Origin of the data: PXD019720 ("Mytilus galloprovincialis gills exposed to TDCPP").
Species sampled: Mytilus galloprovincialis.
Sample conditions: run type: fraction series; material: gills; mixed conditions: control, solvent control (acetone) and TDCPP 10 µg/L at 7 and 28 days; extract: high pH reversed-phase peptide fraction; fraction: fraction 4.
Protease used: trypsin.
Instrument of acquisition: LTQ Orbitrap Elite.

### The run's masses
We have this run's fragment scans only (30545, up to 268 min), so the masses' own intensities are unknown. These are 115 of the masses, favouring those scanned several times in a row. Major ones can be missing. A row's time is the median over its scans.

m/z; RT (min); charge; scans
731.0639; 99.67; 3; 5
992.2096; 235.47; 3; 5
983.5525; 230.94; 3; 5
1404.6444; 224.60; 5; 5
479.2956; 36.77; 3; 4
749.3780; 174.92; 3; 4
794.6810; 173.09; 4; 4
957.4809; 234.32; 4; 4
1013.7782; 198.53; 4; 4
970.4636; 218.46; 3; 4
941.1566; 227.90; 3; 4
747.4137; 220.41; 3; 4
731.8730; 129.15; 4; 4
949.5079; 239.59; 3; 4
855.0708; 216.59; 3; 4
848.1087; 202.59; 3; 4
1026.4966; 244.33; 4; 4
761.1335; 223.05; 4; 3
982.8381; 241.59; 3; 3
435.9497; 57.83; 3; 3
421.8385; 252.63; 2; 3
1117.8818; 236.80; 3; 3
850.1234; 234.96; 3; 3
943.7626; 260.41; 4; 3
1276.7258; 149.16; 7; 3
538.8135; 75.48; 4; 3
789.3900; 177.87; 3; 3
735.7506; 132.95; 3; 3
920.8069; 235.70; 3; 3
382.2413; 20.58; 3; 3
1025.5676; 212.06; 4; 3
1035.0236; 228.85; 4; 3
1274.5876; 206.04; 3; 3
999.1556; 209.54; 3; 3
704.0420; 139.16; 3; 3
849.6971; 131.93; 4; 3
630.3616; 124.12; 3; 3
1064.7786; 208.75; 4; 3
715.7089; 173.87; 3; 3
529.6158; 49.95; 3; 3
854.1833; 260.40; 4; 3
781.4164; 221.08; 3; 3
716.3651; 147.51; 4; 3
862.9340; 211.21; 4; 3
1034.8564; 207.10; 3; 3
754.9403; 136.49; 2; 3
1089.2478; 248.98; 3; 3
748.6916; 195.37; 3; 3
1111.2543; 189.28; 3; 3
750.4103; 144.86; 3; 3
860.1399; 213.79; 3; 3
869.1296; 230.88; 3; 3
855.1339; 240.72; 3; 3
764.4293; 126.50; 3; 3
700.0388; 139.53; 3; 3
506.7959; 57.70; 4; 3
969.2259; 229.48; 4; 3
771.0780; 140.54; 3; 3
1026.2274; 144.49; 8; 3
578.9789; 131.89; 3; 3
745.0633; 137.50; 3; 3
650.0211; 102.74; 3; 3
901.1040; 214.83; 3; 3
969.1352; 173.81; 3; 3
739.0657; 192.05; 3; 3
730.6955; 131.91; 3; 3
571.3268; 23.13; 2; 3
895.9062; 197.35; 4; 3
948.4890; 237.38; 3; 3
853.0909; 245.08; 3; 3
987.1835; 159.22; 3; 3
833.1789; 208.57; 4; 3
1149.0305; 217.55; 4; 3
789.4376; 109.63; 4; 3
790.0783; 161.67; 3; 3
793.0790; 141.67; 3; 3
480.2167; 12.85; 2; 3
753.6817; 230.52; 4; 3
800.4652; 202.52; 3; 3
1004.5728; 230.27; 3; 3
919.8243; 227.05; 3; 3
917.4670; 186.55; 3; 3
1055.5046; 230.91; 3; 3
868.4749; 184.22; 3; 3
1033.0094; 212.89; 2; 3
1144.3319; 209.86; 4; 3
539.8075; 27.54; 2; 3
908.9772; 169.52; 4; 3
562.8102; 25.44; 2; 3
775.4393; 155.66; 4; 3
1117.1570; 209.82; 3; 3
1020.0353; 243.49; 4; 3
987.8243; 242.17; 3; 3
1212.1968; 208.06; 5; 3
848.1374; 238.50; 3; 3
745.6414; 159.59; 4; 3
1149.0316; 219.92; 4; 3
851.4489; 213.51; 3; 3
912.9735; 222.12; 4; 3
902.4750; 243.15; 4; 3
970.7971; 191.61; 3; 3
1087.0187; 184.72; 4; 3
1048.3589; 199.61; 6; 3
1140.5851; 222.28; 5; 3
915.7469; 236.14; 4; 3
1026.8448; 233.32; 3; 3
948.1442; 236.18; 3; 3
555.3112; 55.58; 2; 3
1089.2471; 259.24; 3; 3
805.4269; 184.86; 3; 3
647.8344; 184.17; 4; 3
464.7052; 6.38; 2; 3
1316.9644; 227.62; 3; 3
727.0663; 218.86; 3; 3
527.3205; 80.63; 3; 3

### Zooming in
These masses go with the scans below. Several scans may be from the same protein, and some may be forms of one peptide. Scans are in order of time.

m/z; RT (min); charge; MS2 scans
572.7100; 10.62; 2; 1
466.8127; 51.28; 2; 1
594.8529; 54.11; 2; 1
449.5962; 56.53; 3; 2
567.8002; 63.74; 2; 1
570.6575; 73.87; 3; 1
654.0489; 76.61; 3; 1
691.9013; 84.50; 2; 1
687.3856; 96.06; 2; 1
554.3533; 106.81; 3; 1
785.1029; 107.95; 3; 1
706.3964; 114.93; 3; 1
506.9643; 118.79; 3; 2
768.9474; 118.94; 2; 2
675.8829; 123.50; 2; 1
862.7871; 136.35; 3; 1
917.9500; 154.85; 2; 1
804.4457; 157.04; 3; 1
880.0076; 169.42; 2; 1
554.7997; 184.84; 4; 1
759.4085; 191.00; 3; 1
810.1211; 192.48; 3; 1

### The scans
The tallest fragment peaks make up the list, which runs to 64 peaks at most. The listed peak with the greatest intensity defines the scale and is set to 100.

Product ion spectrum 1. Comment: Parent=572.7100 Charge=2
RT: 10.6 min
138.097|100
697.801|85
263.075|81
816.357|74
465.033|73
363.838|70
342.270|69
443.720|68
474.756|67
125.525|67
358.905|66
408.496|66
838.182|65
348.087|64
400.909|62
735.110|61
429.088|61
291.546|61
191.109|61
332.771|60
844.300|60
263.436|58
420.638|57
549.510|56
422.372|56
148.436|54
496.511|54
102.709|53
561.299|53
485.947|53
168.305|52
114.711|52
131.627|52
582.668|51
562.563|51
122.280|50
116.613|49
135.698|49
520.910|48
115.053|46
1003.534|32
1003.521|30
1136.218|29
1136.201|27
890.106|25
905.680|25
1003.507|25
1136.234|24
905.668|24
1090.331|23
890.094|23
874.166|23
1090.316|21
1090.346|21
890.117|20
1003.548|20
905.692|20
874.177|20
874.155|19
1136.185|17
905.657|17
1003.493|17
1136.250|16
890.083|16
Fragment ions: none
Plausible peptides: not identified

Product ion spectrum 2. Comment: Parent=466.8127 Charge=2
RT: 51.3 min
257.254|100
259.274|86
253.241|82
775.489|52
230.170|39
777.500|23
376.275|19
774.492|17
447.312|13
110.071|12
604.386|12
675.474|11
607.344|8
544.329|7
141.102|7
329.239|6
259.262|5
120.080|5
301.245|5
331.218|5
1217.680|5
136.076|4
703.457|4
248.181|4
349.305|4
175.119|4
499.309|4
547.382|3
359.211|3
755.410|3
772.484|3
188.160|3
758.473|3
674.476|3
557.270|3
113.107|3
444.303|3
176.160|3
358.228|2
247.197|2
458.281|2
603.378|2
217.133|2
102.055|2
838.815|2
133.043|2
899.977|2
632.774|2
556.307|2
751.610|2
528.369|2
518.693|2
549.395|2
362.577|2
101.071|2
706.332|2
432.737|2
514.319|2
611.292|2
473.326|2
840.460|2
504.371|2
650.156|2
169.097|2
Fragment ions: none
Plausible peptides: no confident match

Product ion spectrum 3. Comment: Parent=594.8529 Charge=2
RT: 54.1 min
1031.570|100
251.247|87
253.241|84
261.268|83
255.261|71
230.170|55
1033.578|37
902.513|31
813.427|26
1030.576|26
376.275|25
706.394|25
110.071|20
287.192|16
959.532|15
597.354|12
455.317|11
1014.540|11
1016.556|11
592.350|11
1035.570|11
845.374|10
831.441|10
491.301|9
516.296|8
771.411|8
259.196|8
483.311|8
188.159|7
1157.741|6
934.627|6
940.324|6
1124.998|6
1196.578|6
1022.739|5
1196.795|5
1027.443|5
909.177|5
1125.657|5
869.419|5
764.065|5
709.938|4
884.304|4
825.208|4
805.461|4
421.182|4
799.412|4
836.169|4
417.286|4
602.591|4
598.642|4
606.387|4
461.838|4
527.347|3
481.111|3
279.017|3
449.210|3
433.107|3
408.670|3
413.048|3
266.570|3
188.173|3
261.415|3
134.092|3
Fragment ions: 376.275 y1 | 491.301 y2 | 592.350 y3 | 706.394 y4 | 805.461 y5 | 902.513 y6 | 287.192 b1 | 483.311 b3 | 597.354 b4 | 813.427 b6 | 259.196 a1 | 455.317 a3 | 230.170 intact tag
Plausible peptides:
1) [TMT6plex]-GPVNTDK[TMT6plex] (prob. 99%)
From: ATP synthase subunit beta (MGAL_10B034457, A0A8B6H7T7)

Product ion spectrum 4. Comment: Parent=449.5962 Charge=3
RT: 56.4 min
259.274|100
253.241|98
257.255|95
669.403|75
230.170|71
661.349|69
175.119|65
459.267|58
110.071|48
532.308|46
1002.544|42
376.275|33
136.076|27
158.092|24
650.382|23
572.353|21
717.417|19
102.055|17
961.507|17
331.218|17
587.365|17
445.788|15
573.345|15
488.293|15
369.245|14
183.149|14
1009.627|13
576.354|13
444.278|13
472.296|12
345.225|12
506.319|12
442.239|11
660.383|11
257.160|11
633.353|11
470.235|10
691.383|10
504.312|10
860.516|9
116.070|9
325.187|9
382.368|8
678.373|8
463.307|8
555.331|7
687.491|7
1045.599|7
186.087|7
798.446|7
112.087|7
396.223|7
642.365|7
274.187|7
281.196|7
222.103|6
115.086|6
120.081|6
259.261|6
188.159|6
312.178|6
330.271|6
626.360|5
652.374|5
Fragment ions: 175.119 y1 | 274.187 y2 | 345.225 y3 | 459.267 y4 | 572.353 y5 | 669.403 y6 | 798.446 y7 | 961.507 y8 | 678.373 b3 | 158.092 y1-NH3 | 257.160 y2-NH3 | 442.239 y4-NH3 | 652.374 y6-NH3 | 532.308 b2-NH3 | 661.349 b3-NH3 | 650.382 a3 | 325.187 internal-PIN | 396.223 internal-PINA | 102.055 imm(E) | 112.087 imm(R-NH3) | 136.076 imm(Y) | 230.170 intact tag
Plausible peptides:
1) [TMT6plex]-RYEPINAVR (prob. 99%)
From: Transporter (MGAL_10B035031, A0A8B6HP71)

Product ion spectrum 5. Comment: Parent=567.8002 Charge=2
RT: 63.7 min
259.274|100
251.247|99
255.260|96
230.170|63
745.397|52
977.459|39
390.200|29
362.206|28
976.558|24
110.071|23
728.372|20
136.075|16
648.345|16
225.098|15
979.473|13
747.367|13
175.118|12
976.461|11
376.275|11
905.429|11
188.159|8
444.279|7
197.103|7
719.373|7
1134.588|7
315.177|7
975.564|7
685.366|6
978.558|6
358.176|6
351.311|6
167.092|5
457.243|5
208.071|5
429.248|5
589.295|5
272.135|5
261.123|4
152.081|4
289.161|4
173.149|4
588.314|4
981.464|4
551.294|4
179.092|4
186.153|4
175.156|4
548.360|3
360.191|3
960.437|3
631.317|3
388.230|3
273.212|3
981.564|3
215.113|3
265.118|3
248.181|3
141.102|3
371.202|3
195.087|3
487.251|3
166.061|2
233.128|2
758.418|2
Fragment ions: 175.118 y1 | 289.161 y3 | 388.230 y4 | 551.294 y5 | 648.345 y6 | 745.397 y7 | 390.200 b1 | 487.251 b2 | 747.367 b4 | 215.113 y2-NH3 | 272.135 y3-NH3 | 371.202 y4-NH3 | 631.317 y6-NH3 | 728.372 y7-NH3 | 362.206 a1 | 719.373 a4 | 1134.588 precursor | 358.176 internal-PPY | 360.191 internal-PYV | 457.243 internal-PPYV | 136.075 imm(Y) | 230.170 intact tag
Plausible peptides:
1) [TMT6plex]-C[Carbamidomethyl]PPYVGGR (prob. 99%)
From: Short-chain collagen C4-like (MGAL_10B013661, A0A8B6FC70)

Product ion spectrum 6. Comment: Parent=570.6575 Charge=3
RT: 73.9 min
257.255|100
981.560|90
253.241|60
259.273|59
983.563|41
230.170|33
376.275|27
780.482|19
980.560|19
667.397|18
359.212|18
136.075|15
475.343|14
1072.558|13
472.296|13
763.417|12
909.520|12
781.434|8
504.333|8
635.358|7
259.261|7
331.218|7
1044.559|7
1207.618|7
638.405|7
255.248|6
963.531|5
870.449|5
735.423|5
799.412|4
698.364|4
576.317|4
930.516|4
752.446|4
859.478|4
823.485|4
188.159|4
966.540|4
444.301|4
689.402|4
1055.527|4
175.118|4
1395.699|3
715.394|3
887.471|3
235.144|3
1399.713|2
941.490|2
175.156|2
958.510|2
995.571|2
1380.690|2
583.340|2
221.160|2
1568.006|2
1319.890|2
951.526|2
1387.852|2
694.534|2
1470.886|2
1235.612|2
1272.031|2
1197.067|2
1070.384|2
Fragment ions: 376.275 y1 | 475.343 y2 | 638.405 y3 | 752.446 y4 | 823.485 y5 | 995.571 y7 | 715.394 b4 | 887.471 b6 | 958.510 b7 | 1072.558 b8 | 1235.612 b9 | 735.423 y4-NH3 | 1207.618 y9-H2O | 583.340 b3-NH3 | 698.364 b4-NH3 | 799.412 b5-NH3 | 870.449 b6-NH3 | 941.490 b7-NH3 | 1055.527 b8-NH3 | 859.478 a6 | 930.516 a7 | 1044.559 a8 | 136.075 imm(Y) | 230.170 intact tag
Plausible peptides:
1) [TMT6plex]-VRDDTAANYVK[TMT6plex] (prob. 99%)
From: Vitelline membrane outer layer 1-like protein (MGAL_10B064031, A0A8B6E1P9)

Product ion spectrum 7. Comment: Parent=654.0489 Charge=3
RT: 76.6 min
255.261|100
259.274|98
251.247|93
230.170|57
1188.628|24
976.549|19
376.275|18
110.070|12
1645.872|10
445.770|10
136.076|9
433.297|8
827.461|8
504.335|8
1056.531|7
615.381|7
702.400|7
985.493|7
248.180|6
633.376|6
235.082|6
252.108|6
Fragment ions: 376.275 y1 | 504.335 y2 | 633.376 y3 | 976.549 y6 | 1188.628 y8 | 230.170 intact tag
Plausible peptides:
1) [TMT6plex]-GGAK[TMT6plex]PDLTEEQK[TMT6plex] (prob. 90%)
From: Centrin-1 (MGAL_10B060771, A0A8B6BX68)

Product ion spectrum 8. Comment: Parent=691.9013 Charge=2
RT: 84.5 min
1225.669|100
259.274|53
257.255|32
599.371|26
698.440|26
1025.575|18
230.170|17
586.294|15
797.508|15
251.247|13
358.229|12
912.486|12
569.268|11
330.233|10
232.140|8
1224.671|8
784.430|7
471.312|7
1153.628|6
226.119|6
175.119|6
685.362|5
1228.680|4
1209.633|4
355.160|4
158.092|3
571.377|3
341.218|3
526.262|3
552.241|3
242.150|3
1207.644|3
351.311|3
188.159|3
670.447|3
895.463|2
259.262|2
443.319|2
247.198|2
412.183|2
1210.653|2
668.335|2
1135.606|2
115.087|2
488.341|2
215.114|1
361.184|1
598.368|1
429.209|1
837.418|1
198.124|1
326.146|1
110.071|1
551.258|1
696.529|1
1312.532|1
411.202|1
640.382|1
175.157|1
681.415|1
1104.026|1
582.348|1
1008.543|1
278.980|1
Fragment ions: 175.119 y1 | 586.294 y4 | 685.362 y5 | 912.486 y7 | 1025.575 y8 | 358.229 b1 | 471.312 b2 | 698.440 b4 | 797.508 b5 | 158.092 y1-NH3 | 569.268 y4-NH3 | 668.335 y5-NH3 | 895.463 y7-NH3 | 1008.543 y8-NH3 | 681.415 b4-NH3 | 330.233 a1 | 443.319 a2 | 670.447 a4 | 341.218 internal-LIN | 412.183 internal-YFT | 230.170 intact tag
Plausible peptides:
1) [TMT6plex]-QLINVYFTR (prob. 60%)
2) anything else (prob. 40%)
From: HECT-type E3 ubiquitin transferase (MGAL_10B075945, A0A8B6D6D3), if the peptide is right

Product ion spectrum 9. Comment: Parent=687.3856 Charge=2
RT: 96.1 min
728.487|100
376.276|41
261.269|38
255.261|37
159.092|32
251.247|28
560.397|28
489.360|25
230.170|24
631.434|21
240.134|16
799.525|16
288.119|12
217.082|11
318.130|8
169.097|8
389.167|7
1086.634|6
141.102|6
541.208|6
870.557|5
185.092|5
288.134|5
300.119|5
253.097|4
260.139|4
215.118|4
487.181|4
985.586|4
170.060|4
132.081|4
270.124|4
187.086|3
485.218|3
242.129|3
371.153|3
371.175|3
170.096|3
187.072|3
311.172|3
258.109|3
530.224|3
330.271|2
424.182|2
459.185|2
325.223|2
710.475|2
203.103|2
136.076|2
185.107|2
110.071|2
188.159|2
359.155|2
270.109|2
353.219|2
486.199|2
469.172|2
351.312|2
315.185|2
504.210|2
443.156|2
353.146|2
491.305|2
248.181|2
Fragment ions: 376.276 y1 | 489.360 y2 | 560.397 y3 | 631.434 y4 | 728.487 y5 | 799.525 y6 | 870.557 y7 | 985.586 y8 | 1086.634 y9 | 288.134 b2 | 504.210 b4 | 270.124 b2-H2O | 371.175 b3-H2O | 486.199 b4-H2O | 260.139 a2 | 141.102 internal-AP-CO | 169.097 internal-AP | 185.092 internal-TT-H2O | 187.072 internal-DA | 203.103 internal-TT | 217.082 internal-TD | 240.134 internal-AAP | 258.109 internal-DAA | 270.109 internal-TDA-H2O | 288.119 internal-TDA | 300.119 internal-TTD-H2O | 311.172 internal-AAPA | 318.130 internal-TTD | 353.219 internal-PAAI | 359.155 internal-TDAA | 389.167 internal-TTDA | 159.092 imm(W) | 230.170 intact tag
Plausible peptides:
1) WTTDAAPAAIK[TMT6plex] (prob. 99%)
From: Profilin (MGAL_10B041021, A0A8B6FT25)

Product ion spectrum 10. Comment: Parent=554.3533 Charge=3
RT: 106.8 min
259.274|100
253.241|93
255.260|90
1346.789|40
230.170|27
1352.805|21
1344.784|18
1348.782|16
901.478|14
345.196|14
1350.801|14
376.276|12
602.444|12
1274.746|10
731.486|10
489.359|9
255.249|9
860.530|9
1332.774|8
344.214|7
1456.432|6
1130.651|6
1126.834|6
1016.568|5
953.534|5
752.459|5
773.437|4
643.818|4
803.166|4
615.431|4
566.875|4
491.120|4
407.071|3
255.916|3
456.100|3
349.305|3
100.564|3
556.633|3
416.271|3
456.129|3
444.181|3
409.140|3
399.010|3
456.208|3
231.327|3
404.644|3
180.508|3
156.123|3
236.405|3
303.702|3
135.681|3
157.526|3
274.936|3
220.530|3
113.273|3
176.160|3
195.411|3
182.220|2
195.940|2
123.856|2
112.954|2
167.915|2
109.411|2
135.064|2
Fragment ions: 376.276 y1 | 489.359 y2 | 602.444 y3 | 731.486 y4 | 860.530 y5 | 345.196 b1 | 416.271 a2 | 230.170 intact tag
Plausible peptides:
1) [TMT6plex]-DVK[TMT6plex]EEILK[TMT6plex] (prob. 90%)
From: Centrin-1 (MGAL_10B060771, A0A8B6BX68)

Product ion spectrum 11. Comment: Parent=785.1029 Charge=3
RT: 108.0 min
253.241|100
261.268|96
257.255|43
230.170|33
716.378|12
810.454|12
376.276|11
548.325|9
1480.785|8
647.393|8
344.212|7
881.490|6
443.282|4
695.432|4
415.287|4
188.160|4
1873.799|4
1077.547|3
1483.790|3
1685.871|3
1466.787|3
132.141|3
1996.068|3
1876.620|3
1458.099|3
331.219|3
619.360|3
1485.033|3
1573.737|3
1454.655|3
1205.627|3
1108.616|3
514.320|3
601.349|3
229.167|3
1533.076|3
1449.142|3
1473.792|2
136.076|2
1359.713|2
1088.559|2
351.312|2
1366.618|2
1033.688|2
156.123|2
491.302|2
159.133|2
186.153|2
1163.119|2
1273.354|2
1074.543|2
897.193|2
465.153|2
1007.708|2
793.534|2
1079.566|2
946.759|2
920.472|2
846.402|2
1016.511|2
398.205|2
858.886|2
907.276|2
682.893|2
Fragment ions: 376.276 y1 | 491.302 y2 | 548.325 y3 | 647.393 y4 | 810.454 y5 | 881.490 y6 | 1108.616 y8 | 344.212 b1 | 443.282 b2 | 514.320 b3 | 601.349 b4 | 716.378 b5 | 1359.713 b9 | 1205.627 y9-H2O | 415.287 a2 | 136.076 imm(Y) | 230.170 intact tag
Plausible peptides:
1) [TMT6plex]-NVASN[Deamidated]GK[TMT6plex]DNLAYVGDK[TMT6plex] (prob. 90%)
From: Transporter (MGAL_10B035031, A0A8B6HP71)

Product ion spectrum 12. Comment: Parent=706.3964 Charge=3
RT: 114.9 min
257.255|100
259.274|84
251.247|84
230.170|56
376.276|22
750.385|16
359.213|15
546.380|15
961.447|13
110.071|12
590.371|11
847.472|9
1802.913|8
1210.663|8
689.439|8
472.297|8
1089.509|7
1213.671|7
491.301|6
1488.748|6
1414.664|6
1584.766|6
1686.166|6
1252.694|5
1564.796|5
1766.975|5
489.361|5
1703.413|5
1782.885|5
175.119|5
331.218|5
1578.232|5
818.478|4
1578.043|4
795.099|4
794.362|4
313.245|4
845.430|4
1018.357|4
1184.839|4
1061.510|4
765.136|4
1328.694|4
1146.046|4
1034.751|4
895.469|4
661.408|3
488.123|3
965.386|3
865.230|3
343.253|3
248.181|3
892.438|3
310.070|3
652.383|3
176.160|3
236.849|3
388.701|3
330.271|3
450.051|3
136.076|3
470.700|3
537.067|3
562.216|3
Fragment ions: 376.276 y1 | 489.361 y2 | 546.380 y3 | 661.408 y4 | 847.472 y6 | 359.213 b1 | 472.297 b2 | 750.385 b4 | 1252.694 b6-H2O | 331.218 a1 | 136.076 imm(Y) | 230.170 intact tag
Plausible peptides:
1) [TMT6plex]-EIYDK[TMT6plex]YGEDGLK[TMT6plex] (prob. 99%)
From: DnaJ homolog subfamily B member 5 (MGAL_10B077170, A0A8B6FT00)
Likely interfering peptide: [TMT6plex]-IVC[Carbamidomethyl]EDDQHK[TMT6plex]PINVEVVDK[TMT6plex], 4+, precursor 706.89. Ions: 491.301 y2 | 590.371 y3 | 689.439 y4 | 818.478 y5 | 961.447 b6 | 1089.509 b7

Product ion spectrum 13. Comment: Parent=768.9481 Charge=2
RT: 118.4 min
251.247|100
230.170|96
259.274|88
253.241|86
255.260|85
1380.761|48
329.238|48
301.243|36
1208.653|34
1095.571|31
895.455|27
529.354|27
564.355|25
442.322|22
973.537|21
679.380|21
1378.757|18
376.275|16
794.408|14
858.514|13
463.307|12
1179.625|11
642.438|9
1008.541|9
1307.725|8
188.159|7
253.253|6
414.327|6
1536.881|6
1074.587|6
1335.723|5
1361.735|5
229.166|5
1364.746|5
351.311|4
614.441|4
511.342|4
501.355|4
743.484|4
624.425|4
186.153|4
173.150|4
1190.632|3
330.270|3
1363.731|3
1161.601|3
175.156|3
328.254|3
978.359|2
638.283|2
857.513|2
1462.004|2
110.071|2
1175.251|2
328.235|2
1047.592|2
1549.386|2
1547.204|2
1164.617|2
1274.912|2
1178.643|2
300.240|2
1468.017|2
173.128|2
Fragment ions: 376.275 y1 | 463.307 y2 | 564.355 y3 | 679.380 y4 | 794.408 y5 | 895.455 y6 | 1008.541 y7 | 1095.571 y8 | 1208.653 y9 | 329.238 b1 | 442.322 b2 | 529.354 b3 | 642.438 b4 | 743.484 b5 | 858.514 b6 | 973.537 b7 | 1074.587 b8 | 511.342 b3-H2O | 624.425 b4-H2O | 301.243 a1 | 414.327 a2 | 501.355 a3 | 614.441 a4 | 1536.881 precursor | 230.170 intact tag
Plausible peptides:
1) [TMT6plex]-VISLTDDTSK[TMT6plex] (prob. 99%)
From: ATP synthase subunit beta (MGAL_10B034457, A0A8B6H7T7)

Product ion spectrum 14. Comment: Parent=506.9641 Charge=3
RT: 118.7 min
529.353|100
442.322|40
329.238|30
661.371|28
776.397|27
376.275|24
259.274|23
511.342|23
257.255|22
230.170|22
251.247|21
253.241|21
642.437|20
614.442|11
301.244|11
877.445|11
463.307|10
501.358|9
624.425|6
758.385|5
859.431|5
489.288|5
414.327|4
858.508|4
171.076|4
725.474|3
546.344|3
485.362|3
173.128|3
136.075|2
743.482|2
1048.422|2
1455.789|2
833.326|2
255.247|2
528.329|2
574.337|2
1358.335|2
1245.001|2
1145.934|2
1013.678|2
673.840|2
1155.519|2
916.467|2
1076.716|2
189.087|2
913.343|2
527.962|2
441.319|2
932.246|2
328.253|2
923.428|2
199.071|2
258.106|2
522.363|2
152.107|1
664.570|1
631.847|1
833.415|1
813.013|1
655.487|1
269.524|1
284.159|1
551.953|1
Relative to scan 13, the neutral mass is about 18.01 Da lighter. Shared peaks include that scan's b1, b2, b3, b4, b5, b6, y1 and y2. Moved by the same mass: that scan's y3 to 546.344, y4 to 661.371, y5 to 776.397, y6 to 877.445.
Fragment ions: 376.275 y1 | 463.307 y2 | 546.344 y3 | 661.371 y4 | 776.397 y5 | 877.445 y6 | 329.238 b1 | 442.322 b2 | 529.353 b3 | 642.437 b4 | 743.482 b5 | 858.508 b6 | 528.329 y3-H2O | 758.385 y5-H2O | 859.431 y6-H2O | 511.342 b3-H2O | 624.425 b4-H2O | 725.474 b5-H2O | 301.244 a1 | 414.327 a2 | 501.358 a3 | 614.442 a4 | 171.076 internal-T[Dehydrated]S | 199.071 internal-DT[Dehydrated] | 230.170 intact tag
Plausible peptides:
1) [TMT6plex]-VISLTDDT[Dehydrated]SK[TMT6plex] (prob. 85%)
2) anything else (prob. 15%)
From: ATP synthase subunit beta (MGAL_10B034457, A0A8B6H7T7)

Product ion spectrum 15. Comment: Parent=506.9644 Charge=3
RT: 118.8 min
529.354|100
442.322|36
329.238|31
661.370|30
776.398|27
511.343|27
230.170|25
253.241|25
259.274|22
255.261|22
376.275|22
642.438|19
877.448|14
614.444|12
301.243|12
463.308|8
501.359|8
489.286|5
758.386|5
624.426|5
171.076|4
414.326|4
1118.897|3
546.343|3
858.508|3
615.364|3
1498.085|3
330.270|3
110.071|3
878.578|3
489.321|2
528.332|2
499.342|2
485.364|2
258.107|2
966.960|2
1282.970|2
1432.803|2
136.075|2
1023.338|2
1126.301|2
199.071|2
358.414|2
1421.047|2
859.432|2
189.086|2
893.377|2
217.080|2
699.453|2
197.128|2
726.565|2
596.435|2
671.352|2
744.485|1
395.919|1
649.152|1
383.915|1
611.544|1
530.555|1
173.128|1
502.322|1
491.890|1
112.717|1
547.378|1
The same precursor as scan 14 and at about the same time. Shared peaks include that scan's b4, b6, y1, y2, y3, y4, y5 and y6.
Fragment ions: 376.275 y1 | 463.308 y2 | 546.343 y3 | 661.370 y4 | 776.398 y5 | 877.448 y6 | 329.238 b1 | 442.322 b2 | 529.354 b3 | 642.438 b4 | 858.508 b6 | 528.332 y3-H2O | 758.386 y5-H2O | 859.432 y6-H2O | 511.343 b3-H2O | 624.426 b4-H2O | 301.243 a1 | 414.326 a2 | 501.359 a3 | 614.444 a4 | 171.076 internal-T[Dehydrated]S | 189.086 internal-TD-CO | 199.071 internal-DT[Dehydrated] | 217.080 internal-TD | 230.170 intact tag
Plausible peptides:
1) [TMT6plex]-VISLTDDT[Dehydrated]SK[TMT6plex] (prob. 85%)
2) anything else (prob. 15%)
From: ATP synthase subunit beta (MGAL_10B034457, A0A8B6H7T7)

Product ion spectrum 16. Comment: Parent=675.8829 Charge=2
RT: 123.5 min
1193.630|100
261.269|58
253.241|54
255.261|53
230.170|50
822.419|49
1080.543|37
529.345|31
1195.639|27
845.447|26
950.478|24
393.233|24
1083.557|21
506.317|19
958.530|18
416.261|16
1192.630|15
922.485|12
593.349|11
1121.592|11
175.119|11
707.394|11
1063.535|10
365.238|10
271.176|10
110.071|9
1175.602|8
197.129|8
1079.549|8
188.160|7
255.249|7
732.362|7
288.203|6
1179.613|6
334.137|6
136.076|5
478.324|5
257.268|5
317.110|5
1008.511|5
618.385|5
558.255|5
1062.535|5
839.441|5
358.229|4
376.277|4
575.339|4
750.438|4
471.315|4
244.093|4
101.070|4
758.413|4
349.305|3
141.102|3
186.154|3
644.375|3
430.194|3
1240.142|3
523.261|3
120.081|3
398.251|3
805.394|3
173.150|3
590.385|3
Fragment ions: 288.203 y2 | 529.345 y4 | 644.375 y5 | 758.413 y6 | 845.447 y7 | 958.530 y8 | 393.233 b1 | 506.317 b2 | 593.349 b3 | 707.394 b4 | 822.419 b5 | 950.478 b6 | 271.176 y2-NH3 | 575.339 b3-H2O | 805.394 b5-NH3 | 365.238 a1 | 478.324 a2 | 922.485 a6 | 317.110 internal-SND | 398.251 internal-QIR | 430.194 internal-ISND | 101.070 imm(Q) | 136.076 imm(Y) | 230.170 intact tag
Plausible peptides:
1) [TMT6plex]-YISNDQIRL (prob. 99%)
From: Transporter (MGAL_10B035031, A0A8B6HP71)

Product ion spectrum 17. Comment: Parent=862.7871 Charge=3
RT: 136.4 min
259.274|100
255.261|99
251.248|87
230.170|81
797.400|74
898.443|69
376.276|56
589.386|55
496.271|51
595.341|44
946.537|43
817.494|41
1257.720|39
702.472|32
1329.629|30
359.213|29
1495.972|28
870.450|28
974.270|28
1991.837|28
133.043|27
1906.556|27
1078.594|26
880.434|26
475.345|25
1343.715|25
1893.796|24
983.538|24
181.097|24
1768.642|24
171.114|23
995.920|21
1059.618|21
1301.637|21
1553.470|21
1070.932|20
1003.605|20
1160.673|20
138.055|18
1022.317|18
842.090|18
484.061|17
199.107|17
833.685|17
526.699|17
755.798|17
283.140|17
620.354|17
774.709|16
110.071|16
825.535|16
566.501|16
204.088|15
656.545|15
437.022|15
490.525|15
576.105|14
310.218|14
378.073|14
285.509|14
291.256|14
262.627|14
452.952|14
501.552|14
Fragment ions: 376.276 y1 | 475.345 y2 | 589.386 y3 | 702.472 y4 | 817.494 y5 | 946.537 y6 | 1059.618 y7 | 1160.673 y8 | 1257.720 y9 | 359.213 b1 | 496.271 b2 | 595.341 b3 | 797.400 b5 | 898.443 b6 | 1329.629 b10 | 620.354 y9-H2O²⁺ | 880.434 b6-H2O | 870.450 a6 | 1301.637 a10 | 110.071 imm(H) | 133.043 imm(C(cam)) | 230.170 intact tag
Plausible peptides:
1) [TMT6plex]-EHVSDTLTGC[Carbamidomethyl]PTLEDLNVK[TMT6plex] (prob. 99%)
From: NADH dehydrogenase [ubiquinone] 1 alpha subcomplex subunit 9, mitochondrial (MGAL_10B042570, A0A8B6HF84)

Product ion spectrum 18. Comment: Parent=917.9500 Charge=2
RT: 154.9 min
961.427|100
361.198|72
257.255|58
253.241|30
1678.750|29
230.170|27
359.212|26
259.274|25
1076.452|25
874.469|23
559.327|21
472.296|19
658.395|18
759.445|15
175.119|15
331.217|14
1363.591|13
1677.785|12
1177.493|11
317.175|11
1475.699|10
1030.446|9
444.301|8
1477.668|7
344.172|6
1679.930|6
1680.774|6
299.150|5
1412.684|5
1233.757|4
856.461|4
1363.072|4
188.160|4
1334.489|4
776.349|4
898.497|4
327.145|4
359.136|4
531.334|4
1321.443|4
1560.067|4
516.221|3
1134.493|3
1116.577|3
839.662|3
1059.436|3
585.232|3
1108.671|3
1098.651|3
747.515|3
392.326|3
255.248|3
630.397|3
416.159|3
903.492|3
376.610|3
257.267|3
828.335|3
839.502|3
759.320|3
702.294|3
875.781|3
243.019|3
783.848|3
Fragment ions: 175.119 y1 | 361.198 y2 | 776.349 y6 | 961.427 y8 | 1076.452 y9 | 1177.493 y10 | 1363.591 y12 | 359.212 b1 | 472.296 b2 | 559.327 b3 | 658.395 b4 | 759.445 b5 | 874.469 b6 | 1116.577 b9 | 344.172 y2-NH3 | 516.221 y4-NH3 | 702.294 y5-NH3 | 759.320 y6-NH3 | 856.461 b6-H2O | 331.217 a1 | 444.301 a2 | 531.334 a3 | 630.397 a4 | 359.136 internal-WGD | 416.159 internal-GWGD | 230.170 intact tag
Plausible peptides:
1) [TMT6plex]-ELSVTN[Deamidated]GQGWGDWR (prob. 99%)
From: Vitelline membrane outer layer 1-like protein (MGAL_10B064031, A0A8B6E1P9)

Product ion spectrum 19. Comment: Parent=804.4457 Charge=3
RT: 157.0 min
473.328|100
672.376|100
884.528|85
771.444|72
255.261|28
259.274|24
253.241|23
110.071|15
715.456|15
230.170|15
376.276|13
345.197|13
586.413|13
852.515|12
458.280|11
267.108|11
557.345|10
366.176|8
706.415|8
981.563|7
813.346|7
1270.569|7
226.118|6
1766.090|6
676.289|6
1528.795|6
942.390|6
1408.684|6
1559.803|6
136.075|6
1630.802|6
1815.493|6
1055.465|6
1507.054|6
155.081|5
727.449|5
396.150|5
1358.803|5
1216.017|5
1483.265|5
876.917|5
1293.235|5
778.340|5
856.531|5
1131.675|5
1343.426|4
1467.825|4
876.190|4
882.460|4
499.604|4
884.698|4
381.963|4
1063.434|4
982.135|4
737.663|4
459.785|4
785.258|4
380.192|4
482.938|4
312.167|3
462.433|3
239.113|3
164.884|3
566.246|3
Fragment ions: 376.276 y1 | 473.328 y2 | 586.413 y3 | 715.456 y4 | 852.515 y5 | 345.197 b1 | 458.280 b2 | 557.345 b3 | 672.376 b4 | 771.444 b5 | 884.528 b6 | 1559.803 b13 | 856.531 a6 | 155.081 internal-PG | 226.118 internal-PGA | 239.113 internal-EH-CO | 267.108 internal-EH | 380.192 internal-HEI | 396.150 internal-EHE | 110.071 imm(H) | 136.075 imm(Y) | 230.170 intact tag
Plausible peptides:
1) [TMT6plex]-DIVDVLPGAGTYEHEIPK[TMT6plex] (prob. 99%)
From: Protein pitchfork (MGAL_10B003005, A0A8B6C3X9)

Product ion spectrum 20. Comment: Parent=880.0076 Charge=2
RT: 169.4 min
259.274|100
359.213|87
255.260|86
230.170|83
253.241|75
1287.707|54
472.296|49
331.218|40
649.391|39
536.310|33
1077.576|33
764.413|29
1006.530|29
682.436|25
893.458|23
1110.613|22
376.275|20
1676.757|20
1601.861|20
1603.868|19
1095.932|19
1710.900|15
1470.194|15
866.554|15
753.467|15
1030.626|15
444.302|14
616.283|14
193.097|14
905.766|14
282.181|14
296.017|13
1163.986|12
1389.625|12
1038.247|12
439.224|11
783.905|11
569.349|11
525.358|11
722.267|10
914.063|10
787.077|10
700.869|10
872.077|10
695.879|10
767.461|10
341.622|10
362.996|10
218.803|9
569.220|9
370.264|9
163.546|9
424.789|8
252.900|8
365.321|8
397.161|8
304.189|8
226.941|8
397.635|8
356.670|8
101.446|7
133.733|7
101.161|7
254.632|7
Fragment ions: 376.275 y1 | 536.310 y2 | 649.391 y3 | 764.413 y4 | 893.458 y5 | 1006.530 y6 | 1077.576 y7 | 1287.707 y9 | 359.213 b1 | 472.296 b2 | 569.349 b3 | 682.436 b4 | 753.467 b5 | 866.554 b6 | 1110.613 b8 | 331.218 a1 | 444.302 a2 | 282.181 internal-PIA | 230.170 intact tag
Plausible peptides:
1) [TMT6plex]-ELPIALEDIC[Carbamidomethyl]K[TMT6plex] (prob. 99%)
From: DnaJ homolog subfamily B member 5 (MGAL_10B077170, A0A8B6FT00)

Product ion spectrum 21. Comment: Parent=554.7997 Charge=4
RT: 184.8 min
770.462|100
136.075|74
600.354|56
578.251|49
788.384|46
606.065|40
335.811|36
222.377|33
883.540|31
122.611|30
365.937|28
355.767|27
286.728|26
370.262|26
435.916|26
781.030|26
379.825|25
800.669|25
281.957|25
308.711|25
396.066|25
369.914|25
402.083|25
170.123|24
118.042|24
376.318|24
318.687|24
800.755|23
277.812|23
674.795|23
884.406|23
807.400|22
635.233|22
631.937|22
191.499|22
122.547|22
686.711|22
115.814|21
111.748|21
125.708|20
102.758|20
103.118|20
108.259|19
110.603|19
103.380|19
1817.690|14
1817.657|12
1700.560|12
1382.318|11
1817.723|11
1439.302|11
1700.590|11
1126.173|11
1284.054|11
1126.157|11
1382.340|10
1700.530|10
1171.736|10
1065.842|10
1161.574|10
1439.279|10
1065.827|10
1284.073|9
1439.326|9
Fragment ions: 578.251 y5 | 788.384 y7 | 600.354 b4 | 770.462 b6 | 883.540 b7 | 136.075 imm(Y)
Plausible peptides:
1) [TMT6plex]-GIAELGIYPAVDPLDSNSR (prob. 90%)
From: ATP synthase subunit beta (MGAL_10B034457, A0A8B6H7T7)

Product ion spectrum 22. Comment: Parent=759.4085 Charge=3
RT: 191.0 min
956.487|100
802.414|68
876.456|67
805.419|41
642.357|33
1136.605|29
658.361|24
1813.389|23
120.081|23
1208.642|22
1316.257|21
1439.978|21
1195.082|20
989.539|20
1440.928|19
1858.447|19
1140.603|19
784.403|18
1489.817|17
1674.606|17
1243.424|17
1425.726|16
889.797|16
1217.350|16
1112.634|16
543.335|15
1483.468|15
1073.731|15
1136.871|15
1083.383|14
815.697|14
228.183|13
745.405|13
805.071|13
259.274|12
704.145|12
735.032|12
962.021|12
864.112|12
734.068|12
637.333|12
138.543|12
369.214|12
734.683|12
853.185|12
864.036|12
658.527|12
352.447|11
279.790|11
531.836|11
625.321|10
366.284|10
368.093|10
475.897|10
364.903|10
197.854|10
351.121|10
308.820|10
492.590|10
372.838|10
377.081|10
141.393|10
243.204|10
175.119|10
Fragment ions: 175.119 y1 | 642.357 y6 | 805.419 y7 | 876.456 y8 | 989.539 y9 | 1136.605 y10 | 543.335 b3 | 658.361 b4 | 802.414 b6 | 956.487 b8 | 1140.603 b10 | 784.403 b6-H2O | 120.081 imm(F)
Plausible peptides:
1) [TMT6plex]-DVVDSGPGLAFIAYPEGIAR (prob. 99%)
From: Transporter (MGAL_10B035031, A0A8B6HP71)

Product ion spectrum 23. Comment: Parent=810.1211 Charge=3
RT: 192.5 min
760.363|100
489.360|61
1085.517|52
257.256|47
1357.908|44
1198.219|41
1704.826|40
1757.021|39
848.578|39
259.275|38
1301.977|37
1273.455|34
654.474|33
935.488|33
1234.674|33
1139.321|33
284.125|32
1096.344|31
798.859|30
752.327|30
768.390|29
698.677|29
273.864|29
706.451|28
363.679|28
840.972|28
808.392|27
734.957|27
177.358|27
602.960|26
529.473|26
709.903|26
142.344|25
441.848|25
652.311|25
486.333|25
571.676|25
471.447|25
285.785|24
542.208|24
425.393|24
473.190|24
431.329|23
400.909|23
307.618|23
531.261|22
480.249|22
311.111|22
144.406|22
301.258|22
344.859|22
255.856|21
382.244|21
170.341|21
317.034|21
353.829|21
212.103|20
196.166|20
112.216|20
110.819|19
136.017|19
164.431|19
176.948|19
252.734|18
Fragment ions: 489.360 y2 | 848.578 y5 | 531.261 b3 | 760.363 b5 | 1085.517 b8
Plausible peptides:
1) [TMT6plex]-EGDQTPNNIPADVVFIIK[TMT6plex] (prob. 90%)
From: DnaJ homolog subfamily B member 5 (MGAL_10B077170, A0A8B6FT00)

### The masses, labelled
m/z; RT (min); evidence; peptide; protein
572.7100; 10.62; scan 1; unknown; -
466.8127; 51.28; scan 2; unknown; -
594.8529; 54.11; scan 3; [TMT6plex]-GPVNTDK[TMT6plex]; ATP synthase subunit beta (A0A8B6H7T7)
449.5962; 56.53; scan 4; [TMT6plex]-RYEPINAVR; Transporter (A0A8B6HP71)
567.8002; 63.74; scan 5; [TMT6plex]-C[Carbamidomethyl]PPYVGGR; Short-chain collagen C4-like (A0A8B6FC70)
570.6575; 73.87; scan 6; [TMT6plex]-VRDDTAANYVK[TMT6plex]; Vitelline membrane outer layer 1-like protein (A0A8B6E1P9)
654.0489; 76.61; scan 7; [TMT6plex]-GGAK[TMT6plex]PDLTEEQK[TMT6plex]; Centrin-1 (A0A8B6BX68)
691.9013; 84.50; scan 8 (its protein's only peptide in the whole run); [TMT6plex]-QLINVYFTR (uncertain); HECT-type E3 ubiquitin transferase (A0A8B6D6D3), if the peptide is right (rests on one peptide)
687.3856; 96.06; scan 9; WTTDAAPAAIK[TMT6plex]; Profilin (A0A8B6FT25)
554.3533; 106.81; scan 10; [TMT6plex]-DVK[TMT6plex]EEILK[TMT6plex]; Centrin-1 (A0A8B6BX68)
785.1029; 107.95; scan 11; [TMT6plex]-NVASN[Deamidated]GK[TMT6plex]DNLAYVGDK[TMT6plex]; Transporter (A0A8B6HP71)
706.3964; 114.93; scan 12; [TMT6plex]-EIYDK[TMT6plex]YGEDGLK[TMT6plex]; DnaJ homolog subfamily B member 5 (A0A8B6FT00)
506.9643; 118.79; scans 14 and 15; [TMT6plex]-VISLTDDT[Dehydrated]SK[TMT6plex]; ATP synthase subunit beta (A0A8B6H7T7)
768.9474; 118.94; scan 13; [TMT6plex]-VISLTDDTSK[TMT6plex]; ATP synthase subunit beta (A0A8B6H7T7)
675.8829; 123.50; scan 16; [TMT6plex]-YISNDQIRL; Transporter (A0A8B6HP71)
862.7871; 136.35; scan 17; [TMT6plex]-EHVSDTLTGC[Carbamidomethyl]PTLEDLNVK[TMT6plex]; NADH dehydrogenase [ubiquinone] 1 alpha subcomplex subunit 9, mitochondrial (A0A8B6HF84)
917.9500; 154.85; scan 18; [TMT6plex]-ELSVTN[Deamidated]GQGWGDWR; Vitelline membrane outer layer 1-like protein (A0A8B6E1P9)
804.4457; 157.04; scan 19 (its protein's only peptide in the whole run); [TMT6plex]-DIVDVLPGAGTYEHEIPK[TMT6plex]; Protein pitchfork (A0A8B6C3X9) (rests on one peptide)
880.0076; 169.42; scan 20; [TMT6plex]-ELPIALEDIC[Carbamidomethyl]K[TMT6plex]; DnaJ homolog subfamily B member 5 (A0A8B6FT00)
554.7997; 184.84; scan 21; [TMT6plex]-GIAELGIYPAVDPLDSNSR; ATP synthase subunit beta (A0A8B6H7T7)
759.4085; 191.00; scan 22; [TMT6plex]-DVVDSGPGLAFIAYPEGIAR; Transporter (A0A8B6HP71)
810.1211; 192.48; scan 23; [TMT6plex]-EGDQTPNNIPADVVFIIK[TMT6plex]; DnaJ homolog subfamily B member 5 (A0A8B6FT00)

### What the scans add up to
- Scans 3, 13, 14, 15 and 21: 3 peptides of ATP synthase subunit beta (MGAL_10B034457, A0A8B6H7T7). These scans cover residues 182-188, 281-290 and 414-432 of its 554 residues.
- Scans 4, 11, 16 and 22: 4 peptides of Transporter (MGAL_10B035031, A0A8B6HP71). These scans cover residues 484-503, 718-726, 729-744 and 748-756 of its 756 residues.
- Scans 6 and 18: 2 peptides of Vitelline membrane outer layer 1-like protein (MGAL_10B064031, A0A8B6E1P9). These scans cover residues 26-39 and 132-142 of its 213 residues.
- Scans 7 and 10: 2 peptides of Centrin-1 (MGAL_10B060771, A0A8B6BX68). These scans cover residues 18-29 and 100-107 of its 171 residues.
- Scans 12, 20 and 23: 3 peptides of DnaJ homolog subfamily B member 5 (MGAL_10B077170, A0A8B6FT00). These scans cover residues 63-74, 180-190 and 236-253 of its 354 residues.